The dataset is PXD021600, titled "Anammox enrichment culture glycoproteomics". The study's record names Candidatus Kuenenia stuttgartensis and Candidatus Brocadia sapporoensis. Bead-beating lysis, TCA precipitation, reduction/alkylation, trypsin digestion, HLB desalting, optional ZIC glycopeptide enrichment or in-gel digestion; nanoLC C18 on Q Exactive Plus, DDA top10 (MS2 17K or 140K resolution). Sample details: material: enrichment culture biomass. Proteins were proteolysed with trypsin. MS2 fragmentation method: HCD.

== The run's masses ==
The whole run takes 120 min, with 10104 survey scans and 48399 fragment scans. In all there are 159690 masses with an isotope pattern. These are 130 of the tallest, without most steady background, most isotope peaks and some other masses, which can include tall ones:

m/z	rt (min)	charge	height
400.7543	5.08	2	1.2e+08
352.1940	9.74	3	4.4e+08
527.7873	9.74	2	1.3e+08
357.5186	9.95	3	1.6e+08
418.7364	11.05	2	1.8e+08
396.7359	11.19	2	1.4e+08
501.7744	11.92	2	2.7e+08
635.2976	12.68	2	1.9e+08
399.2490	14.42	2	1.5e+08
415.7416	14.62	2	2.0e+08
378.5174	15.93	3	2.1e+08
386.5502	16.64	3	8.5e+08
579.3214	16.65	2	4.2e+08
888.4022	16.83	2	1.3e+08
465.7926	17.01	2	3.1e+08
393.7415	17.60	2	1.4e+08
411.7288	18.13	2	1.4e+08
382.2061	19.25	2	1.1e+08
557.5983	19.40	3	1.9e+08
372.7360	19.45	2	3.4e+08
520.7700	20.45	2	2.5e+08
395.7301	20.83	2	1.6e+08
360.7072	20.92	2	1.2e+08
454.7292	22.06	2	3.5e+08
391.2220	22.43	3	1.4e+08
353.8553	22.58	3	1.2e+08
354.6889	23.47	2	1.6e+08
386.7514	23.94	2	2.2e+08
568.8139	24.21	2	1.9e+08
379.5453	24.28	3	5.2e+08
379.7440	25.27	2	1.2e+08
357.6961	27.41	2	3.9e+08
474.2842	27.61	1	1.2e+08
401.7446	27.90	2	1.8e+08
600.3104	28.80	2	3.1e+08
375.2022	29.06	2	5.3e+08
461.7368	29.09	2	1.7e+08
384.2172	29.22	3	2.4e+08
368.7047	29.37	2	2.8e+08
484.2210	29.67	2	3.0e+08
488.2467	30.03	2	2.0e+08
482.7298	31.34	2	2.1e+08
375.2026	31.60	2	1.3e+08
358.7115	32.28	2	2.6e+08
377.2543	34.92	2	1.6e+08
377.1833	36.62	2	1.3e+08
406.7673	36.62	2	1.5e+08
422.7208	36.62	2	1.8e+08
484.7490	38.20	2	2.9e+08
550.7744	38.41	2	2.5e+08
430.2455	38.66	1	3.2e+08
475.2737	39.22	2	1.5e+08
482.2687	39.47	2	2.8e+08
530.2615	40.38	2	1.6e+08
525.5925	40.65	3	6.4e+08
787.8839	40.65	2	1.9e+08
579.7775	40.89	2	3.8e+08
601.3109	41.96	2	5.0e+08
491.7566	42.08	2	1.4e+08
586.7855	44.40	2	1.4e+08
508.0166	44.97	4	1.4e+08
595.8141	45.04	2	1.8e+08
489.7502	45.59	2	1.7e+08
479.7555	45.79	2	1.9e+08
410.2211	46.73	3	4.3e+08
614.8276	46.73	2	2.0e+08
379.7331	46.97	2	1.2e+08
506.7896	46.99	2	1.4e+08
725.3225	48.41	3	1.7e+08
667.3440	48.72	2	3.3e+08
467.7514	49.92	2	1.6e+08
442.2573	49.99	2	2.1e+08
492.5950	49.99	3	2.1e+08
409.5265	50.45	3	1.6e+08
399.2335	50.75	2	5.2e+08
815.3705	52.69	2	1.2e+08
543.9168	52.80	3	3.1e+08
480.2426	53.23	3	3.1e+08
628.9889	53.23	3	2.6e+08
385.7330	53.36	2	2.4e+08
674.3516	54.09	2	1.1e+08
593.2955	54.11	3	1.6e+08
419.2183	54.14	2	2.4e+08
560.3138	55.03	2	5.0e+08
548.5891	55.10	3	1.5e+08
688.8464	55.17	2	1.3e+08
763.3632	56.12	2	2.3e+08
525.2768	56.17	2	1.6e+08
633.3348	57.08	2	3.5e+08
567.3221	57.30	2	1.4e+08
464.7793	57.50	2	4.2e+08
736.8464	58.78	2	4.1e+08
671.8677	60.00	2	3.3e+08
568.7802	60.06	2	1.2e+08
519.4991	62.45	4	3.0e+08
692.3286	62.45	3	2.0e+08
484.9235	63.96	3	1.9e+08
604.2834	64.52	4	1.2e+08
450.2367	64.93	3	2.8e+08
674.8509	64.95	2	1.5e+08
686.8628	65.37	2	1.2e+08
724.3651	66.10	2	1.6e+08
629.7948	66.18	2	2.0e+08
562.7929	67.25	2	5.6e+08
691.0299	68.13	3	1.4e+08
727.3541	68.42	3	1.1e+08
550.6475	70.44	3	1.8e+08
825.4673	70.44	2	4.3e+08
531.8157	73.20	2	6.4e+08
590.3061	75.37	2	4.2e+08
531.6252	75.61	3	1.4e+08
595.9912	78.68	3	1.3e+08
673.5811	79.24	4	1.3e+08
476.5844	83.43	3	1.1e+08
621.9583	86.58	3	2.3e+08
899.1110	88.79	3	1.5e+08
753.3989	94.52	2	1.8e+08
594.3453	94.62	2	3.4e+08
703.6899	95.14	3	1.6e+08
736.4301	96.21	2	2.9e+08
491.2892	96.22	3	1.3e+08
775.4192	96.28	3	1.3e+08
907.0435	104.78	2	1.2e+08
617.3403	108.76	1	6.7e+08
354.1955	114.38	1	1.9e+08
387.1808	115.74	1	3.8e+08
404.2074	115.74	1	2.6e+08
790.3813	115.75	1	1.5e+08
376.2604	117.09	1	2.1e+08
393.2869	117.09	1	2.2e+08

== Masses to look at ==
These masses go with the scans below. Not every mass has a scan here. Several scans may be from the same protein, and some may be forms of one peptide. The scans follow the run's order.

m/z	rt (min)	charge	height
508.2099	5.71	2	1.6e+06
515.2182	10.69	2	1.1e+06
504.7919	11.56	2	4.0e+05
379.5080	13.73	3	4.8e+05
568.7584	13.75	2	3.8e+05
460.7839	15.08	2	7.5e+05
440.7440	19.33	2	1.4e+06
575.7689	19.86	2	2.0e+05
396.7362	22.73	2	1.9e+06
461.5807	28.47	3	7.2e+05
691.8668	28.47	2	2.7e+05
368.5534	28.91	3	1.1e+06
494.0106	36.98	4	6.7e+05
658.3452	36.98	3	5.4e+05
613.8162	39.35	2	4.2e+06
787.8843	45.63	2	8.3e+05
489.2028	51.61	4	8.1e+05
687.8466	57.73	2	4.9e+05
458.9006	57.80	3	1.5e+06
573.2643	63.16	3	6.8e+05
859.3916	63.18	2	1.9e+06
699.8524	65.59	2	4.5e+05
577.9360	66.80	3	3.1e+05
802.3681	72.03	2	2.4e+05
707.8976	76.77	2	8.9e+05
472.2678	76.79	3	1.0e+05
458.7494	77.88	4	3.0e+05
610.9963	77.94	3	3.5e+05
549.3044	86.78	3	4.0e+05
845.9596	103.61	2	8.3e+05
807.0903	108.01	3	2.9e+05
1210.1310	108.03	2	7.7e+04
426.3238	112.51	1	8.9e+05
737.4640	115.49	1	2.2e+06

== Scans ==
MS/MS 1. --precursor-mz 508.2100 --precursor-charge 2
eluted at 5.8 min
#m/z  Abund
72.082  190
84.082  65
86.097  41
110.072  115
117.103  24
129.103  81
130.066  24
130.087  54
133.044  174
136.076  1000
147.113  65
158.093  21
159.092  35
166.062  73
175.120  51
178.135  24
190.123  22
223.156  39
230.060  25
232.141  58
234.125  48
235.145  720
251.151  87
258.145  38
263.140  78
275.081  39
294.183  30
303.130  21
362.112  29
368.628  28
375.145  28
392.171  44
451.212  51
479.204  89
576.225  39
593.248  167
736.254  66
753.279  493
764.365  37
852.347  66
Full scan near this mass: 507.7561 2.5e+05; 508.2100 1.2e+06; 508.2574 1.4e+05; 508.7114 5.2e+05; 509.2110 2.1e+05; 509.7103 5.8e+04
Explained peaks:
72.082,Imm-V
133.044,Imm-C(cam)
136.076,Imm-Y
158.093,y1-NH3
175.120,y1
232.141,y2
235.145,a2
263.140,b2
275.081,internal-C[+57.0215]N
362.112,internal-C[+57.0215]NS
368.628,y6-NH3++
375.145,y3-NH3
392.171,y3
479.204,y4
576.225,y5-NH3
593.248,y5
736.254,y6-NH3
753.279,y6
852.347,y7
Best candidate: YVC[+57.0215]NSC[+57.0215]GR (confidence 99%)

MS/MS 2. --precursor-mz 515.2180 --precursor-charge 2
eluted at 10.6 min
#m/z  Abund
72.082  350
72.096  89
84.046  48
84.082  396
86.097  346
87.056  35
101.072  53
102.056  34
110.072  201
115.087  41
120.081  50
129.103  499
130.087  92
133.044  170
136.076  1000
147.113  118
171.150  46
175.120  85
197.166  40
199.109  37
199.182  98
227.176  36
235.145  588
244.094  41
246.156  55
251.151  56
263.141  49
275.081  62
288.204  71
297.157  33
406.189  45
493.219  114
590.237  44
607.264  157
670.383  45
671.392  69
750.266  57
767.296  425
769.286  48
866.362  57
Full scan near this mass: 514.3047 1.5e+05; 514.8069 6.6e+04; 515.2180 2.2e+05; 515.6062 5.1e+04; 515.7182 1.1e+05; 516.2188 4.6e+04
Relative to scan 1, this peptide measures about 14.02 Da heavier. Shared peaks include scan 1's b2. Shifted by that mass: that scan's y2 to 246.156, y3 to 406.189, y4 to 493.219, y5 to 607.264, y6 to 767.296.
Explained peaks:
72.082,Imm-V
87.056,Imm-N
133.044,Imm-C(cam)
136.076,Imm-Y
235.145,a2
246.156,y2
263.141,b2
275.081,internal-C[+57.0215]N
406.189,y3
493.219,y4
590.237,y5-NH3
607.264,y5
750.266,y6-NH3
767.296,y6
866.362,y7
Best candidate: YVC[+57.0215]NSC[+57.0215]GR[+14.0157] (confidence 60%)

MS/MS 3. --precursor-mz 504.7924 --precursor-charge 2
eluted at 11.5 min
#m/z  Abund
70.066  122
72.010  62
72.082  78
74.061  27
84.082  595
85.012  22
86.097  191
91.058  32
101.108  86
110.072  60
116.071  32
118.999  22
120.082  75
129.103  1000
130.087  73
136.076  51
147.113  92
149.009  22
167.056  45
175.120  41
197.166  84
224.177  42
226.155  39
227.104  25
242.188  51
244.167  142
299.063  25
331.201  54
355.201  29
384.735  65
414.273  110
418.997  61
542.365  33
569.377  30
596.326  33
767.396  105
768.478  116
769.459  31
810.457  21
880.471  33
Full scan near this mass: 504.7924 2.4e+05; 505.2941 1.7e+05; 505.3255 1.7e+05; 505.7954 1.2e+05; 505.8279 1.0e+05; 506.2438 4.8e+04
Explained peaks:
70.066,Imm-P
74.061,Imm-T
84.082,Imm-K-NH3
86.097,Imm-L/I
101.108,a1
129.103,y1-H2O
130.087,y1-NH3
136.076,Imm-Y
147.113,y1
224.177,b2-H2O
226.155,y2-H2O
242.188,b2
244.167,y2
331.201,y3
414.273,b4
767.396,y7
Best candidate: KITATYSPK (confidence 99%)

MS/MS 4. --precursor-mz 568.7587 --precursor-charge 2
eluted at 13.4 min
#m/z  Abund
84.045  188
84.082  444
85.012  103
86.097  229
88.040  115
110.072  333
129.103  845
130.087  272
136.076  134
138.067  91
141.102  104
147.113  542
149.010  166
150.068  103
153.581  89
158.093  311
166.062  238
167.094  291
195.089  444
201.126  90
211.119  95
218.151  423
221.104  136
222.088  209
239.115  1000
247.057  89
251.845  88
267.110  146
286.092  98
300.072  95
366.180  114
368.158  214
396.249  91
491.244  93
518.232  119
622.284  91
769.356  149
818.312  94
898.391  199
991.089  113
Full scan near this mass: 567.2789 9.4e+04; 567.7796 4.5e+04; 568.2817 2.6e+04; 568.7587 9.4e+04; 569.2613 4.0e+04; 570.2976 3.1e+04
Explained peaks:
84.045,Imm-E-H2O
84.082,Imm-K-NH3
110.072,Imm-H
129.103,y1-H2O
130.087,y1-NH3
147.113,y1
201.126,y2-NH3
211.119,a2
218.151,y2
221.104,b2-H2O
239.115,b2
267.110,internal-HE
368.158,b3
491.244,y5
518.232,y9++
622.284,y6
769.356,y7
898.391,y8
Best candidate: THEFMSGEAK (confidence 99%)

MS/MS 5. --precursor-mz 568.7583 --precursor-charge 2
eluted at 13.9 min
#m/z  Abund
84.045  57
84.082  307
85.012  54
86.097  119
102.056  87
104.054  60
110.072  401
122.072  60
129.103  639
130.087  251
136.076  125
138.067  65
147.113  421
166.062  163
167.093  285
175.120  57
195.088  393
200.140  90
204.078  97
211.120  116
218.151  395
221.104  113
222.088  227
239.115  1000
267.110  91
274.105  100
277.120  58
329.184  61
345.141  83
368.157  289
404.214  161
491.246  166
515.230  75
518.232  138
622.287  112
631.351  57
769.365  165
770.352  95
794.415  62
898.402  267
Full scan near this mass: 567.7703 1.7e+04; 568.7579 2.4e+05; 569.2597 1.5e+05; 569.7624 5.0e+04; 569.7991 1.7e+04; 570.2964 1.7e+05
Same precursor as scan 4 and at about the same time. The peaks in common include that scan's b3, y1, y2, y5, y6, y7, y8 and y9++.
Explained peaks:
84.045,Imm-E-H2O
84.082,Imm-K-NH3
102.056,Imm-E
104.054,Imm-M
110.072,Imm-H
129.103,y1-H2O
130.087,y1-NH3
147.113,y1
200.140,y2-H2O
211.120,a2
218.151,y2
221.104,b2-H2O
239.115,b2
267.110,internal-HE
274.105,internal-SGE
277.120,internal-EF
329.184,y3-H2O
345.141,internal-SGEA
368.157,b3
404.214,y4
491.246,y5
515.230,b4
518.232,y9++
622.287,y6
769.365,y7
898.402,y8
Best candidate: THEFMSGEAK (confidence 99%)

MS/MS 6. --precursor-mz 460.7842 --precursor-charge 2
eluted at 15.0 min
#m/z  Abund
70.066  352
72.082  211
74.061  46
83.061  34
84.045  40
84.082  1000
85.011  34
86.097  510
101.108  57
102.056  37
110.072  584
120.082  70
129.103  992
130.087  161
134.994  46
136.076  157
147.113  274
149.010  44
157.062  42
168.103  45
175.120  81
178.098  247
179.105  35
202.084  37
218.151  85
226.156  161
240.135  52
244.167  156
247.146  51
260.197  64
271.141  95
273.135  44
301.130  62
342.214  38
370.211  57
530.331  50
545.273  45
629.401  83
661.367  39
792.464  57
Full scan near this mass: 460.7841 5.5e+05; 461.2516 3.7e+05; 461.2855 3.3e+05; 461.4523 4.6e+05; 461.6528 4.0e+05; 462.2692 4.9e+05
Explained peaks:
72.082,Imm-V
84.082,Imm-K-NH3
86.097,Imm-L/I
101.108,a1
129.103,y1-H2O
130.087,y1-NH3
136.076,Imm-Y
147.113,y1
260.197,y2
271.141,internal-VGN
370.211,internal-VGNV
530.331,y5
545.273,b5-NH3
629.401,y6
661.367,b6
792.464,y7
Best candidate: KYVGNVIK (confidence 90%)

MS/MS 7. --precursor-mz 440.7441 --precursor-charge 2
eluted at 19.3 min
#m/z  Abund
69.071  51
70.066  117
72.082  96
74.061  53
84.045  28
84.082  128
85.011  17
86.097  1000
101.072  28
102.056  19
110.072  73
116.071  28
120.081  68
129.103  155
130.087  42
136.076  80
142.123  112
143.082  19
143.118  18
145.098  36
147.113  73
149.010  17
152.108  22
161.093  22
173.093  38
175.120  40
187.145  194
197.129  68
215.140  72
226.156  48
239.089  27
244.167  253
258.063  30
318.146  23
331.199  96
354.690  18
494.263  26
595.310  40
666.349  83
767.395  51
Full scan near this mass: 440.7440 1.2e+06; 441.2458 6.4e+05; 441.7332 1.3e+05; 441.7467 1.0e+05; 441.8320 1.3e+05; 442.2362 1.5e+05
Relative to scan 3, the neutral mass is about 128.10 Da lighter. Shared peaks include that scan's y1, y2, y3 and y7.
Explained peaks:
70.066,Imm-P
74.061,Imm-T
84.082,Imm-K-NH3
86.097,Imm-L/I
129.103,y1-H2O
130.087,y1-NH3
136.076,Imm-Y
145.098,internal-TA-CO
147.113,y1
173.093,internal-TA
187.145,a2
197.129,b2-H2O
215.140,b2
226.156,y2-H2O
244.167,y2
331.199,y3
494.263,y4
595.310,y5
666.349,y6
767.395,y7
Best candidate: ITATYSPK (confidence 99%)

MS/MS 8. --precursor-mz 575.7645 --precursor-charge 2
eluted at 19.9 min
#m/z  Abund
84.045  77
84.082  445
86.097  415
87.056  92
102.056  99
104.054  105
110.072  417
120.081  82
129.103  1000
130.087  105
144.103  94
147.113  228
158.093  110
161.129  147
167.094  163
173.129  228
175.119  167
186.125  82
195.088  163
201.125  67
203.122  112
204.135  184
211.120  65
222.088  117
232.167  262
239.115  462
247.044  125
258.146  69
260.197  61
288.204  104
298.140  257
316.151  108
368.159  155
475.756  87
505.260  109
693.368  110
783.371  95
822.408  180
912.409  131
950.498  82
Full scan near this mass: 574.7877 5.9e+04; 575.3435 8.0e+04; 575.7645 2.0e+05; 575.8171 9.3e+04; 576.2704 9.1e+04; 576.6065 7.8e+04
Explained peaks:
84.045,Imm-E-H2O
84.082,Imm-K-NH3
102.056,Imm-E
104.054,Imm-M
110.072,Imm-H
120.081,Imm-F
129.103,y1-H2O
130.087,y1-NH3
147.113,y1
201.125,y2-NH3
211.120,a2
239.115,b2
368.159,b3
505.260,y5
783.371,y7
912.409,y8
Best candidate: THEFMSGE[+14.0157]AK (confidence 25%)

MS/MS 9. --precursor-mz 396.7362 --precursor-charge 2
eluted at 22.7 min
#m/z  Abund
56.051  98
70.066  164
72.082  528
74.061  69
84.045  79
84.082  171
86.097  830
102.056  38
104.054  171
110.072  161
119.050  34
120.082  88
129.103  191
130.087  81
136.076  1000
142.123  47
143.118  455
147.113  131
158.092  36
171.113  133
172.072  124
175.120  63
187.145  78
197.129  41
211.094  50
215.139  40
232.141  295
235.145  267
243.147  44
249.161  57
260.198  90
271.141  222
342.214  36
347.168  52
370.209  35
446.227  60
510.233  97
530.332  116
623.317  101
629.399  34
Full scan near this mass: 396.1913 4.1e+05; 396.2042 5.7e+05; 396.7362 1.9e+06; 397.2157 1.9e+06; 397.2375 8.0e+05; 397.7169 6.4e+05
Relative to scan 6, the neutral mass is about 128.10 Da lighter. Shared peaks include that scan's y1, y2, y5 and y6.
Explained peaks:
72.082,Imm-V
84.082,Imm-K-NH3
86.097,Imm-L/I
129.103,y1-H2O
130.087,y1-NH3
136.076,Imm-Y
147.113,y1
172.072,internal-GN
235.145,a2
260.198,y2
271.141,internal-VGN
370.209,internal-VGNV
530.332,y5
629.399,y6
Best candidate: YVGNVIK (confidence 90%)

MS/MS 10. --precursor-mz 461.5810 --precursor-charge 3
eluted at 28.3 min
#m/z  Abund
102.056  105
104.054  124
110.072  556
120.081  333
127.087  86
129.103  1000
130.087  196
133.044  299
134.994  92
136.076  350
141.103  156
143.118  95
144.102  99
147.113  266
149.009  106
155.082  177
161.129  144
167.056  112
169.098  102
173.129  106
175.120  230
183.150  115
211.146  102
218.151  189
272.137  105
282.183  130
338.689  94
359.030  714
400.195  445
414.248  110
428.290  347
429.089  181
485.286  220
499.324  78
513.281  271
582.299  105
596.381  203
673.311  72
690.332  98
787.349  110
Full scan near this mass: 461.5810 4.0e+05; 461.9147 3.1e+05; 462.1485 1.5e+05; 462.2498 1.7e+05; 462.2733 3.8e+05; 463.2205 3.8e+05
Explained peaks:
129.103,y1-H2O
130.087,y1-NH3
133.044,Imm-C(cam)
147.113,y1
218.151,y2
272.137,b2
282.183,internal-APL
400.195,b3
428.290,y4
485.286,a4
499.324,y5
513.281,b4
596.381,y6
673.311,b5
787.349,b6
Best candidate: RDQLC[+57.0215]NPAPLAK (confidence 99%)

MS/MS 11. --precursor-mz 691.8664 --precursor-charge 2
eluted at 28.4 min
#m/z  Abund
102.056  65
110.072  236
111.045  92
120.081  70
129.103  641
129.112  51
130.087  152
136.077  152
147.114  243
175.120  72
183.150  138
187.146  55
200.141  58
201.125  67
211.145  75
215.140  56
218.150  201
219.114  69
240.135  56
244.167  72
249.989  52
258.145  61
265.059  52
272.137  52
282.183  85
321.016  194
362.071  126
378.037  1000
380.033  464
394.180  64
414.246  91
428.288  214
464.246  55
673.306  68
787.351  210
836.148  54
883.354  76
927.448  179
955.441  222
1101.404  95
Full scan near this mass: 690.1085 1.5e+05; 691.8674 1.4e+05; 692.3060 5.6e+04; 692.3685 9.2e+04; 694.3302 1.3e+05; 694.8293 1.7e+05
Same neutral mass as scan 10, at another charge and at about the same time. Recurring here: scan 10's b2, b5, b6, y1, y2 and y4.
Explained peaks:
129.103,y1-H2O
129.112,a1
130.087,y1-NH3
147.114,y1
200.141,y2-H2O
201.125,y2-NH3
218.150,y2
272.137,b2
282.183,internal-APL
394.180,b6++
428.288,y4
673.306,b5
787.351,b6
927.448,a8
955.441,b8
Best candidate: RDQLC[+57.0215]NPAPLAK (confidence 99%)

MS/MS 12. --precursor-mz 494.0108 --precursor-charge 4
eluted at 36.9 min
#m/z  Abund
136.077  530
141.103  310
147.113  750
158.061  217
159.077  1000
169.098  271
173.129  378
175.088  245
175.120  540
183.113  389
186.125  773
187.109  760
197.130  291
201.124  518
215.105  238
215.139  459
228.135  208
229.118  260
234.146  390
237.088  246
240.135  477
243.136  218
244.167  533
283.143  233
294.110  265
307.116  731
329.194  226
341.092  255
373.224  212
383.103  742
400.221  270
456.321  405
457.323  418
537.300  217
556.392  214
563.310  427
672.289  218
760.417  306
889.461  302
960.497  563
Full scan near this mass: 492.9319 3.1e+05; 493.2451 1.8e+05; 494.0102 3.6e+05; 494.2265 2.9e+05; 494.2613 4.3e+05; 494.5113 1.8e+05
Explained peaks:
147.113,y1
159.077,b2
234.146,y2
400.221,internal-VGDK
537.300,y9++
760.417,y6
889.461,y7
960.497,y8
Best candidate: SANVGDKVEIAEC[+57.0215]RPISK (confidence 90%)

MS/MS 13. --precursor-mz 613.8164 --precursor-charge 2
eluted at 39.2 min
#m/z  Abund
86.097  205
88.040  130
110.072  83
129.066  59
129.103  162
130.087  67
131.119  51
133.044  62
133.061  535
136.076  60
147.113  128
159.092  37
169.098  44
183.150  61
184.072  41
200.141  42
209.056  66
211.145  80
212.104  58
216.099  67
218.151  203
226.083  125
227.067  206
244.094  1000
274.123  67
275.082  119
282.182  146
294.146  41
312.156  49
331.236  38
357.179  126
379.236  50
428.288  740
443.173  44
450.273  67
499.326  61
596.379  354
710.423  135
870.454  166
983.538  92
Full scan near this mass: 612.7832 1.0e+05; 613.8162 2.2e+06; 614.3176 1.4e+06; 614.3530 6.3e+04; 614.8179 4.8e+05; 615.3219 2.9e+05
Relative to scan 11, this peptide measures about 156.10 Da lighter. The peaks in common include that scan's y1, y2 and y4.
Explained peaks:
86.097,Imm-L/I
88.040,a1
129.103,y1-H2O
130.087,y1-NH3
133.044,Imm-C(cam)
147.113,y1
169.098,internal-PA
183.150,internal-PL-CO
200.141,y2-H2O
211.145,internal-PL
212.104,internal-NP
216.099,a2
218.151,y2
226.083,b2-H2O
227.067,b2-NH3
244.094,b2
274.123,internal-LC[+57.0215]
275.082,internal-C[+57.0215]N
282.182,internal-APL
331.236,y3
357.179,b3
379.236,internal-PAPL
428.288,y4
443.173,internal-C[+57.0215]NPA
450.273,internal-PAPLA
499.326,y5
596.379,y6
710.423,y7
870.454,y8
983.538,y9
Best candidate: DQLC[+57.0215]NPAPLAK (confidence 99%)

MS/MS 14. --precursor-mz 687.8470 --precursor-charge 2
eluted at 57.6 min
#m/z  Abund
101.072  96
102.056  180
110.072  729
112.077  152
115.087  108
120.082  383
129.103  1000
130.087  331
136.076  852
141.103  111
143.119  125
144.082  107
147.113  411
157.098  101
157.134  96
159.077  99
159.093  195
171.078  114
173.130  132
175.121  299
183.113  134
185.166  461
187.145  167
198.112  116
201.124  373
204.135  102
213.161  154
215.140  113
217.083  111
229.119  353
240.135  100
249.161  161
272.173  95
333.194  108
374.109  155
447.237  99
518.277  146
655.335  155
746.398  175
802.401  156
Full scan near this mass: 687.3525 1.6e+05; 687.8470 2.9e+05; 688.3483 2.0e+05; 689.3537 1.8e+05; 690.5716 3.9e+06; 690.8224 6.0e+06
Explained peaks:
110.072,Imm-H
120.082,Imm-F
129.103,y1-H2O
130.087,y1-NH3
147.113,y1
159.093,Imm-W
201.124,a2
229.119,b2
333.194,y2
447.237,y3
518.277,y4
655.335,y5
802.401,y6
Best candidate: IDTSGVFHANWK (confidence 99%)

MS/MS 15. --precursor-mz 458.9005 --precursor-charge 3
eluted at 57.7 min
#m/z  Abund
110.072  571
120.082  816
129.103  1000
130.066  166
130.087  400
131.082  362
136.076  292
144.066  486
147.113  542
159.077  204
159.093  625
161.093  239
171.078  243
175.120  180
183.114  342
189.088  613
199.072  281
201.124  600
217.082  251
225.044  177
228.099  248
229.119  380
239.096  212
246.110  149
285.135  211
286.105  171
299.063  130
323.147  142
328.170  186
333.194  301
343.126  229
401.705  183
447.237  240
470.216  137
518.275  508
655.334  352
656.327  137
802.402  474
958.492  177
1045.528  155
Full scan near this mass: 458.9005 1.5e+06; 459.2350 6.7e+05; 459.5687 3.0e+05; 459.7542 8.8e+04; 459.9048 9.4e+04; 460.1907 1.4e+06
Same neutral mass as scan 14, at another charge and at about the same time. The peaks in common include that scan's b2, y1, y2, y3, y4, y5 and y6.
Explained peaks:
110.072,Imm-H
120.082,Imm-F
129.103,y1-H2O
130.087,y1-NH3
147.113,y1
159.093,Imm-W
161.093,internal-TS-CO
171.078,internal-TS-H2O
189.088,internal-TS
199.072,internal-DT-H2O
201.124,a2
217.082,internal-DT
228.099,internal-TSG-H2O
229.119,b2
246.110,internal-TSG
285.135,internal-FH
323.147,internal-HAN
328.170,y5++
333.194,y2
401.705,y6++
447.237,y3
470.216,internal-FHAN
518.275,y4
655.334,y5
802.402,y6
958.492,y8
1045.528,y9
Best candidate: IDTSGVFHANWK (confidence 99%)

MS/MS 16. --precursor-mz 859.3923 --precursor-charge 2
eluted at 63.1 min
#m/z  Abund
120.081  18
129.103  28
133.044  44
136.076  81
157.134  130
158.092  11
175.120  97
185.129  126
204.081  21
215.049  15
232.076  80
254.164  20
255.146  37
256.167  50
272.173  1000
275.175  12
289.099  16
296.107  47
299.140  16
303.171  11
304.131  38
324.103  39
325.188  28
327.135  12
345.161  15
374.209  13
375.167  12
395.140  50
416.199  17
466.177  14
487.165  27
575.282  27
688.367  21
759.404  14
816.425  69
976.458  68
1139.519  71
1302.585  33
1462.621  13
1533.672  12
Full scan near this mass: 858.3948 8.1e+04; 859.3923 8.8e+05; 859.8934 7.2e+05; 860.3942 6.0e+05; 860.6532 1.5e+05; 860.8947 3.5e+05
Explained peaks:
133.044,Imm-C(cam)
136.076,Imm-Y
157.134,a2
158.092,y1-NH3
175.120,y1
185.129,b2
204.081,internal-AC[+57.0215]-CO
232.076,internal-AC[+57.0215]
254.164,y2-H2O
255.146,y2-NH3
256.167,b3
272.173,y2
289.099,internal-C[+57.0215]GA
296.107,internal-C[+57.0215]Y-CO
299.140,internal-YY-CO
324.103,internal-C[+57.0215]Y
327.135,internal-YY
345.161,internal-IAC[+57.0215]
395.140,internal-AC[+57.0215]Y
416.199,b4
487.165,internal-C[+57.0215]YY
575.282,y5
688.367,y6
759.404,y7
816.425,y8
976.458,y9
1139.519,y10
1302.585,y11
1462.621,y12
Best candidate: AIAC[+57.0215]YYC[+57.0215]GALTSDPR (confidence 99%)

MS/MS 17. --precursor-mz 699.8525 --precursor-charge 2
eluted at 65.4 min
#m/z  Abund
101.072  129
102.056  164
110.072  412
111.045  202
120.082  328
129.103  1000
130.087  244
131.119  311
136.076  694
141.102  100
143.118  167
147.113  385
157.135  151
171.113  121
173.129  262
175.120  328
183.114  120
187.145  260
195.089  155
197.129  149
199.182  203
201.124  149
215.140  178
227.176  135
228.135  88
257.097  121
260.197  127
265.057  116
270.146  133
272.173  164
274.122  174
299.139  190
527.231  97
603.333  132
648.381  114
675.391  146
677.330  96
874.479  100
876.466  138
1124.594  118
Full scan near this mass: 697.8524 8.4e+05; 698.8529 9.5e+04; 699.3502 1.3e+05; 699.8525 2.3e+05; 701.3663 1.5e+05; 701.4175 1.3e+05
Explained peaks:
101.072,Imm-Q
129.103,y1-H2O
130.087,y1-NH3
136.076,Imm-Y
147.113,y1
260.197,y2
274.122,b2
675.391,y6
874.479,y8
1124.594,y10
Best candidate: IC[+57.0215]SYAQGMNLLK selected as M+1 (confidence 85%)

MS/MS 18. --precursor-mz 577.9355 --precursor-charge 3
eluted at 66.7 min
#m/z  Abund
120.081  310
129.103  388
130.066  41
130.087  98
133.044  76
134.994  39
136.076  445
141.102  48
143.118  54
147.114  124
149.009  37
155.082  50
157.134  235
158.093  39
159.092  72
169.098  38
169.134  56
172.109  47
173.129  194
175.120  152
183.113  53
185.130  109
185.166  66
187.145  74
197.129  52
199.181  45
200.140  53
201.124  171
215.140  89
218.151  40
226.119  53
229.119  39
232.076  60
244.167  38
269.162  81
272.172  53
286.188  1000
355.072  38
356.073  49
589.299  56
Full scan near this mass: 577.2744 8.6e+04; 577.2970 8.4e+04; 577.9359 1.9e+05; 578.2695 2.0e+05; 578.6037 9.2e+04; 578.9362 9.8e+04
Explained peaks: none
Best candidate: none found

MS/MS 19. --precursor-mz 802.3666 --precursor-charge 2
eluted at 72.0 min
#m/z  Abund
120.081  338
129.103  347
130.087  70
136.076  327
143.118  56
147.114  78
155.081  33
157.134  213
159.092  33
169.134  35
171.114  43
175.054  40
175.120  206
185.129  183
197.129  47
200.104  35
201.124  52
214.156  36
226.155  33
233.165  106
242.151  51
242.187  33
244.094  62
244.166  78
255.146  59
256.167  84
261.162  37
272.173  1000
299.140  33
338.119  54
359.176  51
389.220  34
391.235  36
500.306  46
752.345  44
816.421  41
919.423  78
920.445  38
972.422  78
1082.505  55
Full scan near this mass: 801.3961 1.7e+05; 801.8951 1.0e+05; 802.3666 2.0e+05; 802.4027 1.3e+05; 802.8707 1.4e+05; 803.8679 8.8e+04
Relative to scan 16, the neutral mass is about 114.05 Da lighter. Shared peaks include scan 16's b2, b3, y1, y2 and y8.
Explained peaks:
136.076,Imm-Y
157.134,a2
175.054,internal-AC
175.120,y1
185.129,b2
242.151,internal-GAL
255.146,y2-NH3
256.167,b3
272.173,y2
338.119,internal-ACY
359.176,b4
816.421,y8
919.423,y9
1082.505,y10
Best candidate: AIACYYCGALTSDPR (confidence 99%)

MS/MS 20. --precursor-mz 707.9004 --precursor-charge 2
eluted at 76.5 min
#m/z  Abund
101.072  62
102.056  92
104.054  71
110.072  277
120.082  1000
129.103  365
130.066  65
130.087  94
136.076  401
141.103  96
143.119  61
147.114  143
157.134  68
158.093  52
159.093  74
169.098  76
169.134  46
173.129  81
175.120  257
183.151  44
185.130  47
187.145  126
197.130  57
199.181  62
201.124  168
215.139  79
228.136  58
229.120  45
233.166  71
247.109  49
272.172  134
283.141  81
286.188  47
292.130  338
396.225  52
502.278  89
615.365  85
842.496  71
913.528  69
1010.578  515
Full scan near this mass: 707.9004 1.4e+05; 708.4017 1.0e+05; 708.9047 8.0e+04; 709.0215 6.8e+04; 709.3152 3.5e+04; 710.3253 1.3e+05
Explained peaks:
101.072,Imm-Q
120.082,Imm-F
141.103,internal-PA-CO
158.093,y1-NH3
169.098,internal-PA
175.120,y1
228.136,internal-NL
283.141,internal-PAN
292.130,b3
396.225,internal-LPAN
502.278,y4
615.365,y5
842.496,y7
913.528,b9
1010.578,y9
Best candidate: SGFLPANLIQAQR (confidence 99%)

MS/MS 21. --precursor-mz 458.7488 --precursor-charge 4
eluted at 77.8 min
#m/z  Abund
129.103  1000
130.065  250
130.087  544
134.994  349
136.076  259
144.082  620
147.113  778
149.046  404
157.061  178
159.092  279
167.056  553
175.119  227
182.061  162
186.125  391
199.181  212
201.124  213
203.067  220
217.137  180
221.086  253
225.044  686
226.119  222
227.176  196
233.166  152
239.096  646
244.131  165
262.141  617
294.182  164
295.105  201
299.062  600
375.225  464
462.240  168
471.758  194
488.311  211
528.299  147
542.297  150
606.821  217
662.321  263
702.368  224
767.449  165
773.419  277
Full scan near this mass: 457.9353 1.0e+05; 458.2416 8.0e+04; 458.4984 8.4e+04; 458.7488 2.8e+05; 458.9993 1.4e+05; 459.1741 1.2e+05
Explained peaks:
129.103,y1-H2O
130.087,y1-NH3
147.113,y1
203.067,b2
244.131,y2-H2O
262.141,y2
375.225,y3
488.311,y4
542.297,b10++
606.821,b11++
Best candidate: SDDKTGRPLLEMILDK selected as M+1 (confidence 90%)

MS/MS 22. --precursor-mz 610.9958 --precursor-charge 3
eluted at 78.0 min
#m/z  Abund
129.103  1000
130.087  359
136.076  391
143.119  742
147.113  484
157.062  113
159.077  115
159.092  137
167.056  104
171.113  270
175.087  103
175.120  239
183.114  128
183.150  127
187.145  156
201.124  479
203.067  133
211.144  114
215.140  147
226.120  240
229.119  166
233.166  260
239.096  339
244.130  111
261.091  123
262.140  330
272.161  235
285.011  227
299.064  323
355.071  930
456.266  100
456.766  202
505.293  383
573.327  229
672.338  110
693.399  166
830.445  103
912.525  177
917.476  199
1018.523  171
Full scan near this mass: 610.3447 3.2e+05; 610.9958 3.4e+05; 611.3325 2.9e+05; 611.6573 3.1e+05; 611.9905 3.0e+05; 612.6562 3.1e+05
Explained peaks:
129.103,y1-H2O
130.087,y1-NH3
147.113,y1
203.067,b2
244.130,y2-H2O
262.140,y2
672.338,b12++
693.399,y12++
Best candidate: SDDKTGRPLLEMILDK (confidence 90%)

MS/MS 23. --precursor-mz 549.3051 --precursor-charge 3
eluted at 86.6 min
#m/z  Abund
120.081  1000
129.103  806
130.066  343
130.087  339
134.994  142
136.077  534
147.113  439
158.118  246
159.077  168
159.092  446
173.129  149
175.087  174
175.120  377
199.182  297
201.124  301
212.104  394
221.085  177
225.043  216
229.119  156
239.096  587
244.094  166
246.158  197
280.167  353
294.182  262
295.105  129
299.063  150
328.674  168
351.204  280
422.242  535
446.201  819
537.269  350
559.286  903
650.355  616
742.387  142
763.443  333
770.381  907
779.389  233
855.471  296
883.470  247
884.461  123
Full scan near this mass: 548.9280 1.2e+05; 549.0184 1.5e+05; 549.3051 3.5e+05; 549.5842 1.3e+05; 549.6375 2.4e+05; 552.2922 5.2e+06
Explained peaks:
120.081,Imm-F
129.103,y1-H2O
130.087,y1-NH3
147.113,y1
201.124,internal-DL-CO
212.104,internal-PN
229.119,internal-DL
244.094,internal-DAG
294.182,y2
328.674,b6++
351.204,y3
422.242,y4
446.201,b4
537.269,y5
559.286,b5
650.355,y6
742.387,a7
763.443,y7
770.381,b7
855.471,a8
883.470,b8
Best candidate: SRSDLPNLLLDAGFK (confidence 99%)

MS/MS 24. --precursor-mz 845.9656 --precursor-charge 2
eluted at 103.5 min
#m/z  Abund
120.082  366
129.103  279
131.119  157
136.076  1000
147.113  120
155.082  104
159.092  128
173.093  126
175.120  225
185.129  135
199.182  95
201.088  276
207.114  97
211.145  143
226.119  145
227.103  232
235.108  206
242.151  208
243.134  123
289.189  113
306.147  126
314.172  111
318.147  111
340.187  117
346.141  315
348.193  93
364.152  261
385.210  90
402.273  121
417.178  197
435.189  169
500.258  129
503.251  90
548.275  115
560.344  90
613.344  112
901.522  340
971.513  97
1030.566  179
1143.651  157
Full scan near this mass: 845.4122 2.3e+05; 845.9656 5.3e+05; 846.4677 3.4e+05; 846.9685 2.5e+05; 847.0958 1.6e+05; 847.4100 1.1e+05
Explained peaks:
129.103,y1-H2O
136.076,Imm-Y
147.113,y1
173.093,a2
185.129,internal-AL
201.088,b2
207.114,internal-AY-CO
211.145,internal-PL
227.103,internal-EP
235.108,internal-AY
243.134,internal-IE
289.189,y3
306.147,internal-AYA
340.187,internal-IEP
346.141,b3-H2O
348.193,internal-YAL
364.152,b3
402.273,y4
417.178,b4-H2O
435.189,b4
500.258,internal-PLMSA
548.275,b5
560.344,y6
613.344,internal-PLMSAI
901.522,y9
1030.566,y10
1143.651,y11
Best candidate: EAYALIEPLMSAIAAK (confidence 99%)

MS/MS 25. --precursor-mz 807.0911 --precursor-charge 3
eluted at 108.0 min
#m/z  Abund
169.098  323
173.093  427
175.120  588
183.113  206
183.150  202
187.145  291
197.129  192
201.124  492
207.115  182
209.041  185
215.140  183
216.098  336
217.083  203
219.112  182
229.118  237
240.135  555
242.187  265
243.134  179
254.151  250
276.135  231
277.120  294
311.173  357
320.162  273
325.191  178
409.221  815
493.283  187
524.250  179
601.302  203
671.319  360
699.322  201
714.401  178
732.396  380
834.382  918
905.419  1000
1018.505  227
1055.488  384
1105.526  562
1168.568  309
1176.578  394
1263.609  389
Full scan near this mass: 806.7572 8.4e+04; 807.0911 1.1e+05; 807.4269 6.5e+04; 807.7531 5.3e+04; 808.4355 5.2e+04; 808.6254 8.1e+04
Explained peaks:
169.098,internal-PA
173.093,b2
175.120,y1
183.113,internal-LS-H2O
201.124,internal-LS
215.140,internal-EL-CO
219.112,internal-AF
240.135,internal-PAA
243.134,internal-EL
277.120,internal-FE
311.173,internal-PAAA
320.162,b3
409.221,y3
524.250,y4
601.302,b6-H2O
671.319,y5
732.396,b7
834.382,y6
905.419,y7
1018.505,y8
1105.526,y9
1176.578,y10
1263.609,y11
Best candidate: TAFELGIPAAALSASLAYFDAYR selected as M+1 (confidence 99%)

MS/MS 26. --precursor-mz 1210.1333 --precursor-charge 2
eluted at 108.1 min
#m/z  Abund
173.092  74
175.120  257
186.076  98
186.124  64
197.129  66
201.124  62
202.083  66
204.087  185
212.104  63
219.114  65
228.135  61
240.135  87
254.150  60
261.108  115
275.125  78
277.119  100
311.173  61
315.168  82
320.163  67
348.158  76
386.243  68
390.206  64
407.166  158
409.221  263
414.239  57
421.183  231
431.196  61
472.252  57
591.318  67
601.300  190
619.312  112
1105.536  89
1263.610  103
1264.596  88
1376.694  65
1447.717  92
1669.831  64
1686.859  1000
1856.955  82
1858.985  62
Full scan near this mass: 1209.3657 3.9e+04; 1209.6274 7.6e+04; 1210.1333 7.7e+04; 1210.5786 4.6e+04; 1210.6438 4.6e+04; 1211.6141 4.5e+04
Explained peaks:
173.092,b2
175.120,y1
201.124,internal-LS
219.114,internal-AF
240.135,internal-PAA
277.119,internal-FE
311.173,internal-PAAA
320.163,b3
348.158,internal-AFE
390.206,internal-FEL
409.221,y3
431.196,b4-H2O
591.318,a6
601.300,b6-H2O
619.312,b6
1105.536,y9
1263.610,y11
1376.694,y12
1447.717,y13
1669.831,y16-NH3
1686.859,y16
1856.955,y18
Best candidate: TAFELGIPAAALSASLAYFDAYR selected as M+1 (confidence 99%)

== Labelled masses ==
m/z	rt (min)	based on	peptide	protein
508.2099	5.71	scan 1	YVC[+57.0215]NSC[+57.0215]GR	Uncharacterized protein (Q1Q4L1)
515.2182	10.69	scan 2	YVC[+57.0215]NSC[+57.0215]GR[+14.0157] (uncertain)	Uncharacterized protein (Q1Q4L1), if the peptide is right
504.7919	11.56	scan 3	KITATYSPK	gnd
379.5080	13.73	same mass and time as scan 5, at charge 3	THEFMSGEAK	gnd
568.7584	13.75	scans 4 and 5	THEFMSGEAK	gnd
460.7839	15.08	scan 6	KYVGNVIK	rpsQ
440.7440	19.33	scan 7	ITATYSPK	gnd
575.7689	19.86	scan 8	THEFMSGE[+14.0157]AK (only a guess)	gnd, if the peptide is right
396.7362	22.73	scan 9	YVGNVIK	rpsQ
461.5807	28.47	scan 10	RDQLC[+57.0215]NPAPLAK	Uncharacterized protein (Q1Q4L1)
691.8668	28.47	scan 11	RDQLC[+57.0215]NPAPLAK	Uncharacterized protein (Q1Q4L1)
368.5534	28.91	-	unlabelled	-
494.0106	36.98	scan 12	SANVGDKVEIAEC[+57.0215]RPISK	rpsQ
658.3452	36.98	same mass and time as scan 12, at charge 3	SANVGDKVEIAEC[+57.0215]RPISK	rpsQ
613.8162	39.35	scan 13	DQLC[+57.0215]NPAPLAK	Uncharacterized protein (Q1Q4L1)
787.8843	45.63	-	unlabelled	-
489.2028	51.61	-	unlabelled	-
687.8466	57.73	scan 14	IDTSGVFHANWK	gnd
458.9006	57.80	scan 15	IDTSGVFHANWK	gnd
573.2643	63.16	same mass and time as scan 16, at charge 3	AIAC[+57.0215]YYC[+57.0215]GALTSDPR	Uncharacterized protein (Q1Q4L1)
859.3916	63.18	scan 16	AIAC[+57.0215]YYC[+57.0215]GALTSDPR	Uncharacterized protein (Q1Q4L1)
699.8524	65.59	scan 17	IC[+57.0215]SYAQGMNLLK selected as M+1	gnd
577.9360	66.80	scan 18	unlabelled	-
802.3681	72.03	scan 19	AIACYYCGALTSDPR	Uncharacterized protein (Q1Q4L1)
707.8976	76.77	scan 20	SGFLPANLIQAQR	gnd
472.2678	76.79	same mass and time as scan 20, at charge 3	SGFLPANLIQAQR	gnd
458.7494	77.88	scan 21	SDDKTGRPLLEMILDK selected as M+1	gnd
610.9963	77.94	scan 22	SDDKTGRPLLEMILDK	gnd
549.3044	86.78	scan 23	SRSDLPNLLLDAGFK	gnd
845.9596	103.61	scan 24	EAYALIEPLMSAIAAK	gnd
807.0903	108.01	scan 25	TAFELGIPAAALSASLAYFDAYR selected as M+1	gnd
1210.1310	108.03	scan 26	TAFELGIPAAALSASLAYFDAYR selected as M+1	gnd
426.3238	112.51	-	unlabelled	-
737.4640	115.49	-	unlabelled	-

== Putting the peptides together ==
- Scans 1, 10, 11, 13, 16 and 19: 4 peptides of Uncharacterized protein (KsCSTR_32730, Q1Q4L1, Kuenenia stuttgartiensis). These scans cover residues 28-42, 54-61 and 66-77 of its 123 residues. Scan 2 may belong here too.
- Scans 3, 4, 5, 7, 14, 15, 17, 20, 21, 22, 23, 24, 25 and 26: 10 peptides of 6-phosphogluconate dehydrogenase, decarboxylating (gnd, Q1PUZ1, Kuenenia stuttgartiensis). These scans cover residues 39-48, 51-59, 148-163, 244-259, 333-344, 383-397, 413-448 and 459-470 of its 472 residues. Scan 8 may belong here too.
- Scans 6, 9 and 12: 3 peptides of Small ribosomal subunit protein uS17 (rpsQ, Q1Q148, Kuenenia stuttgartiensis). These scans cover residues 13-20 and 58-75 of its 90 residues.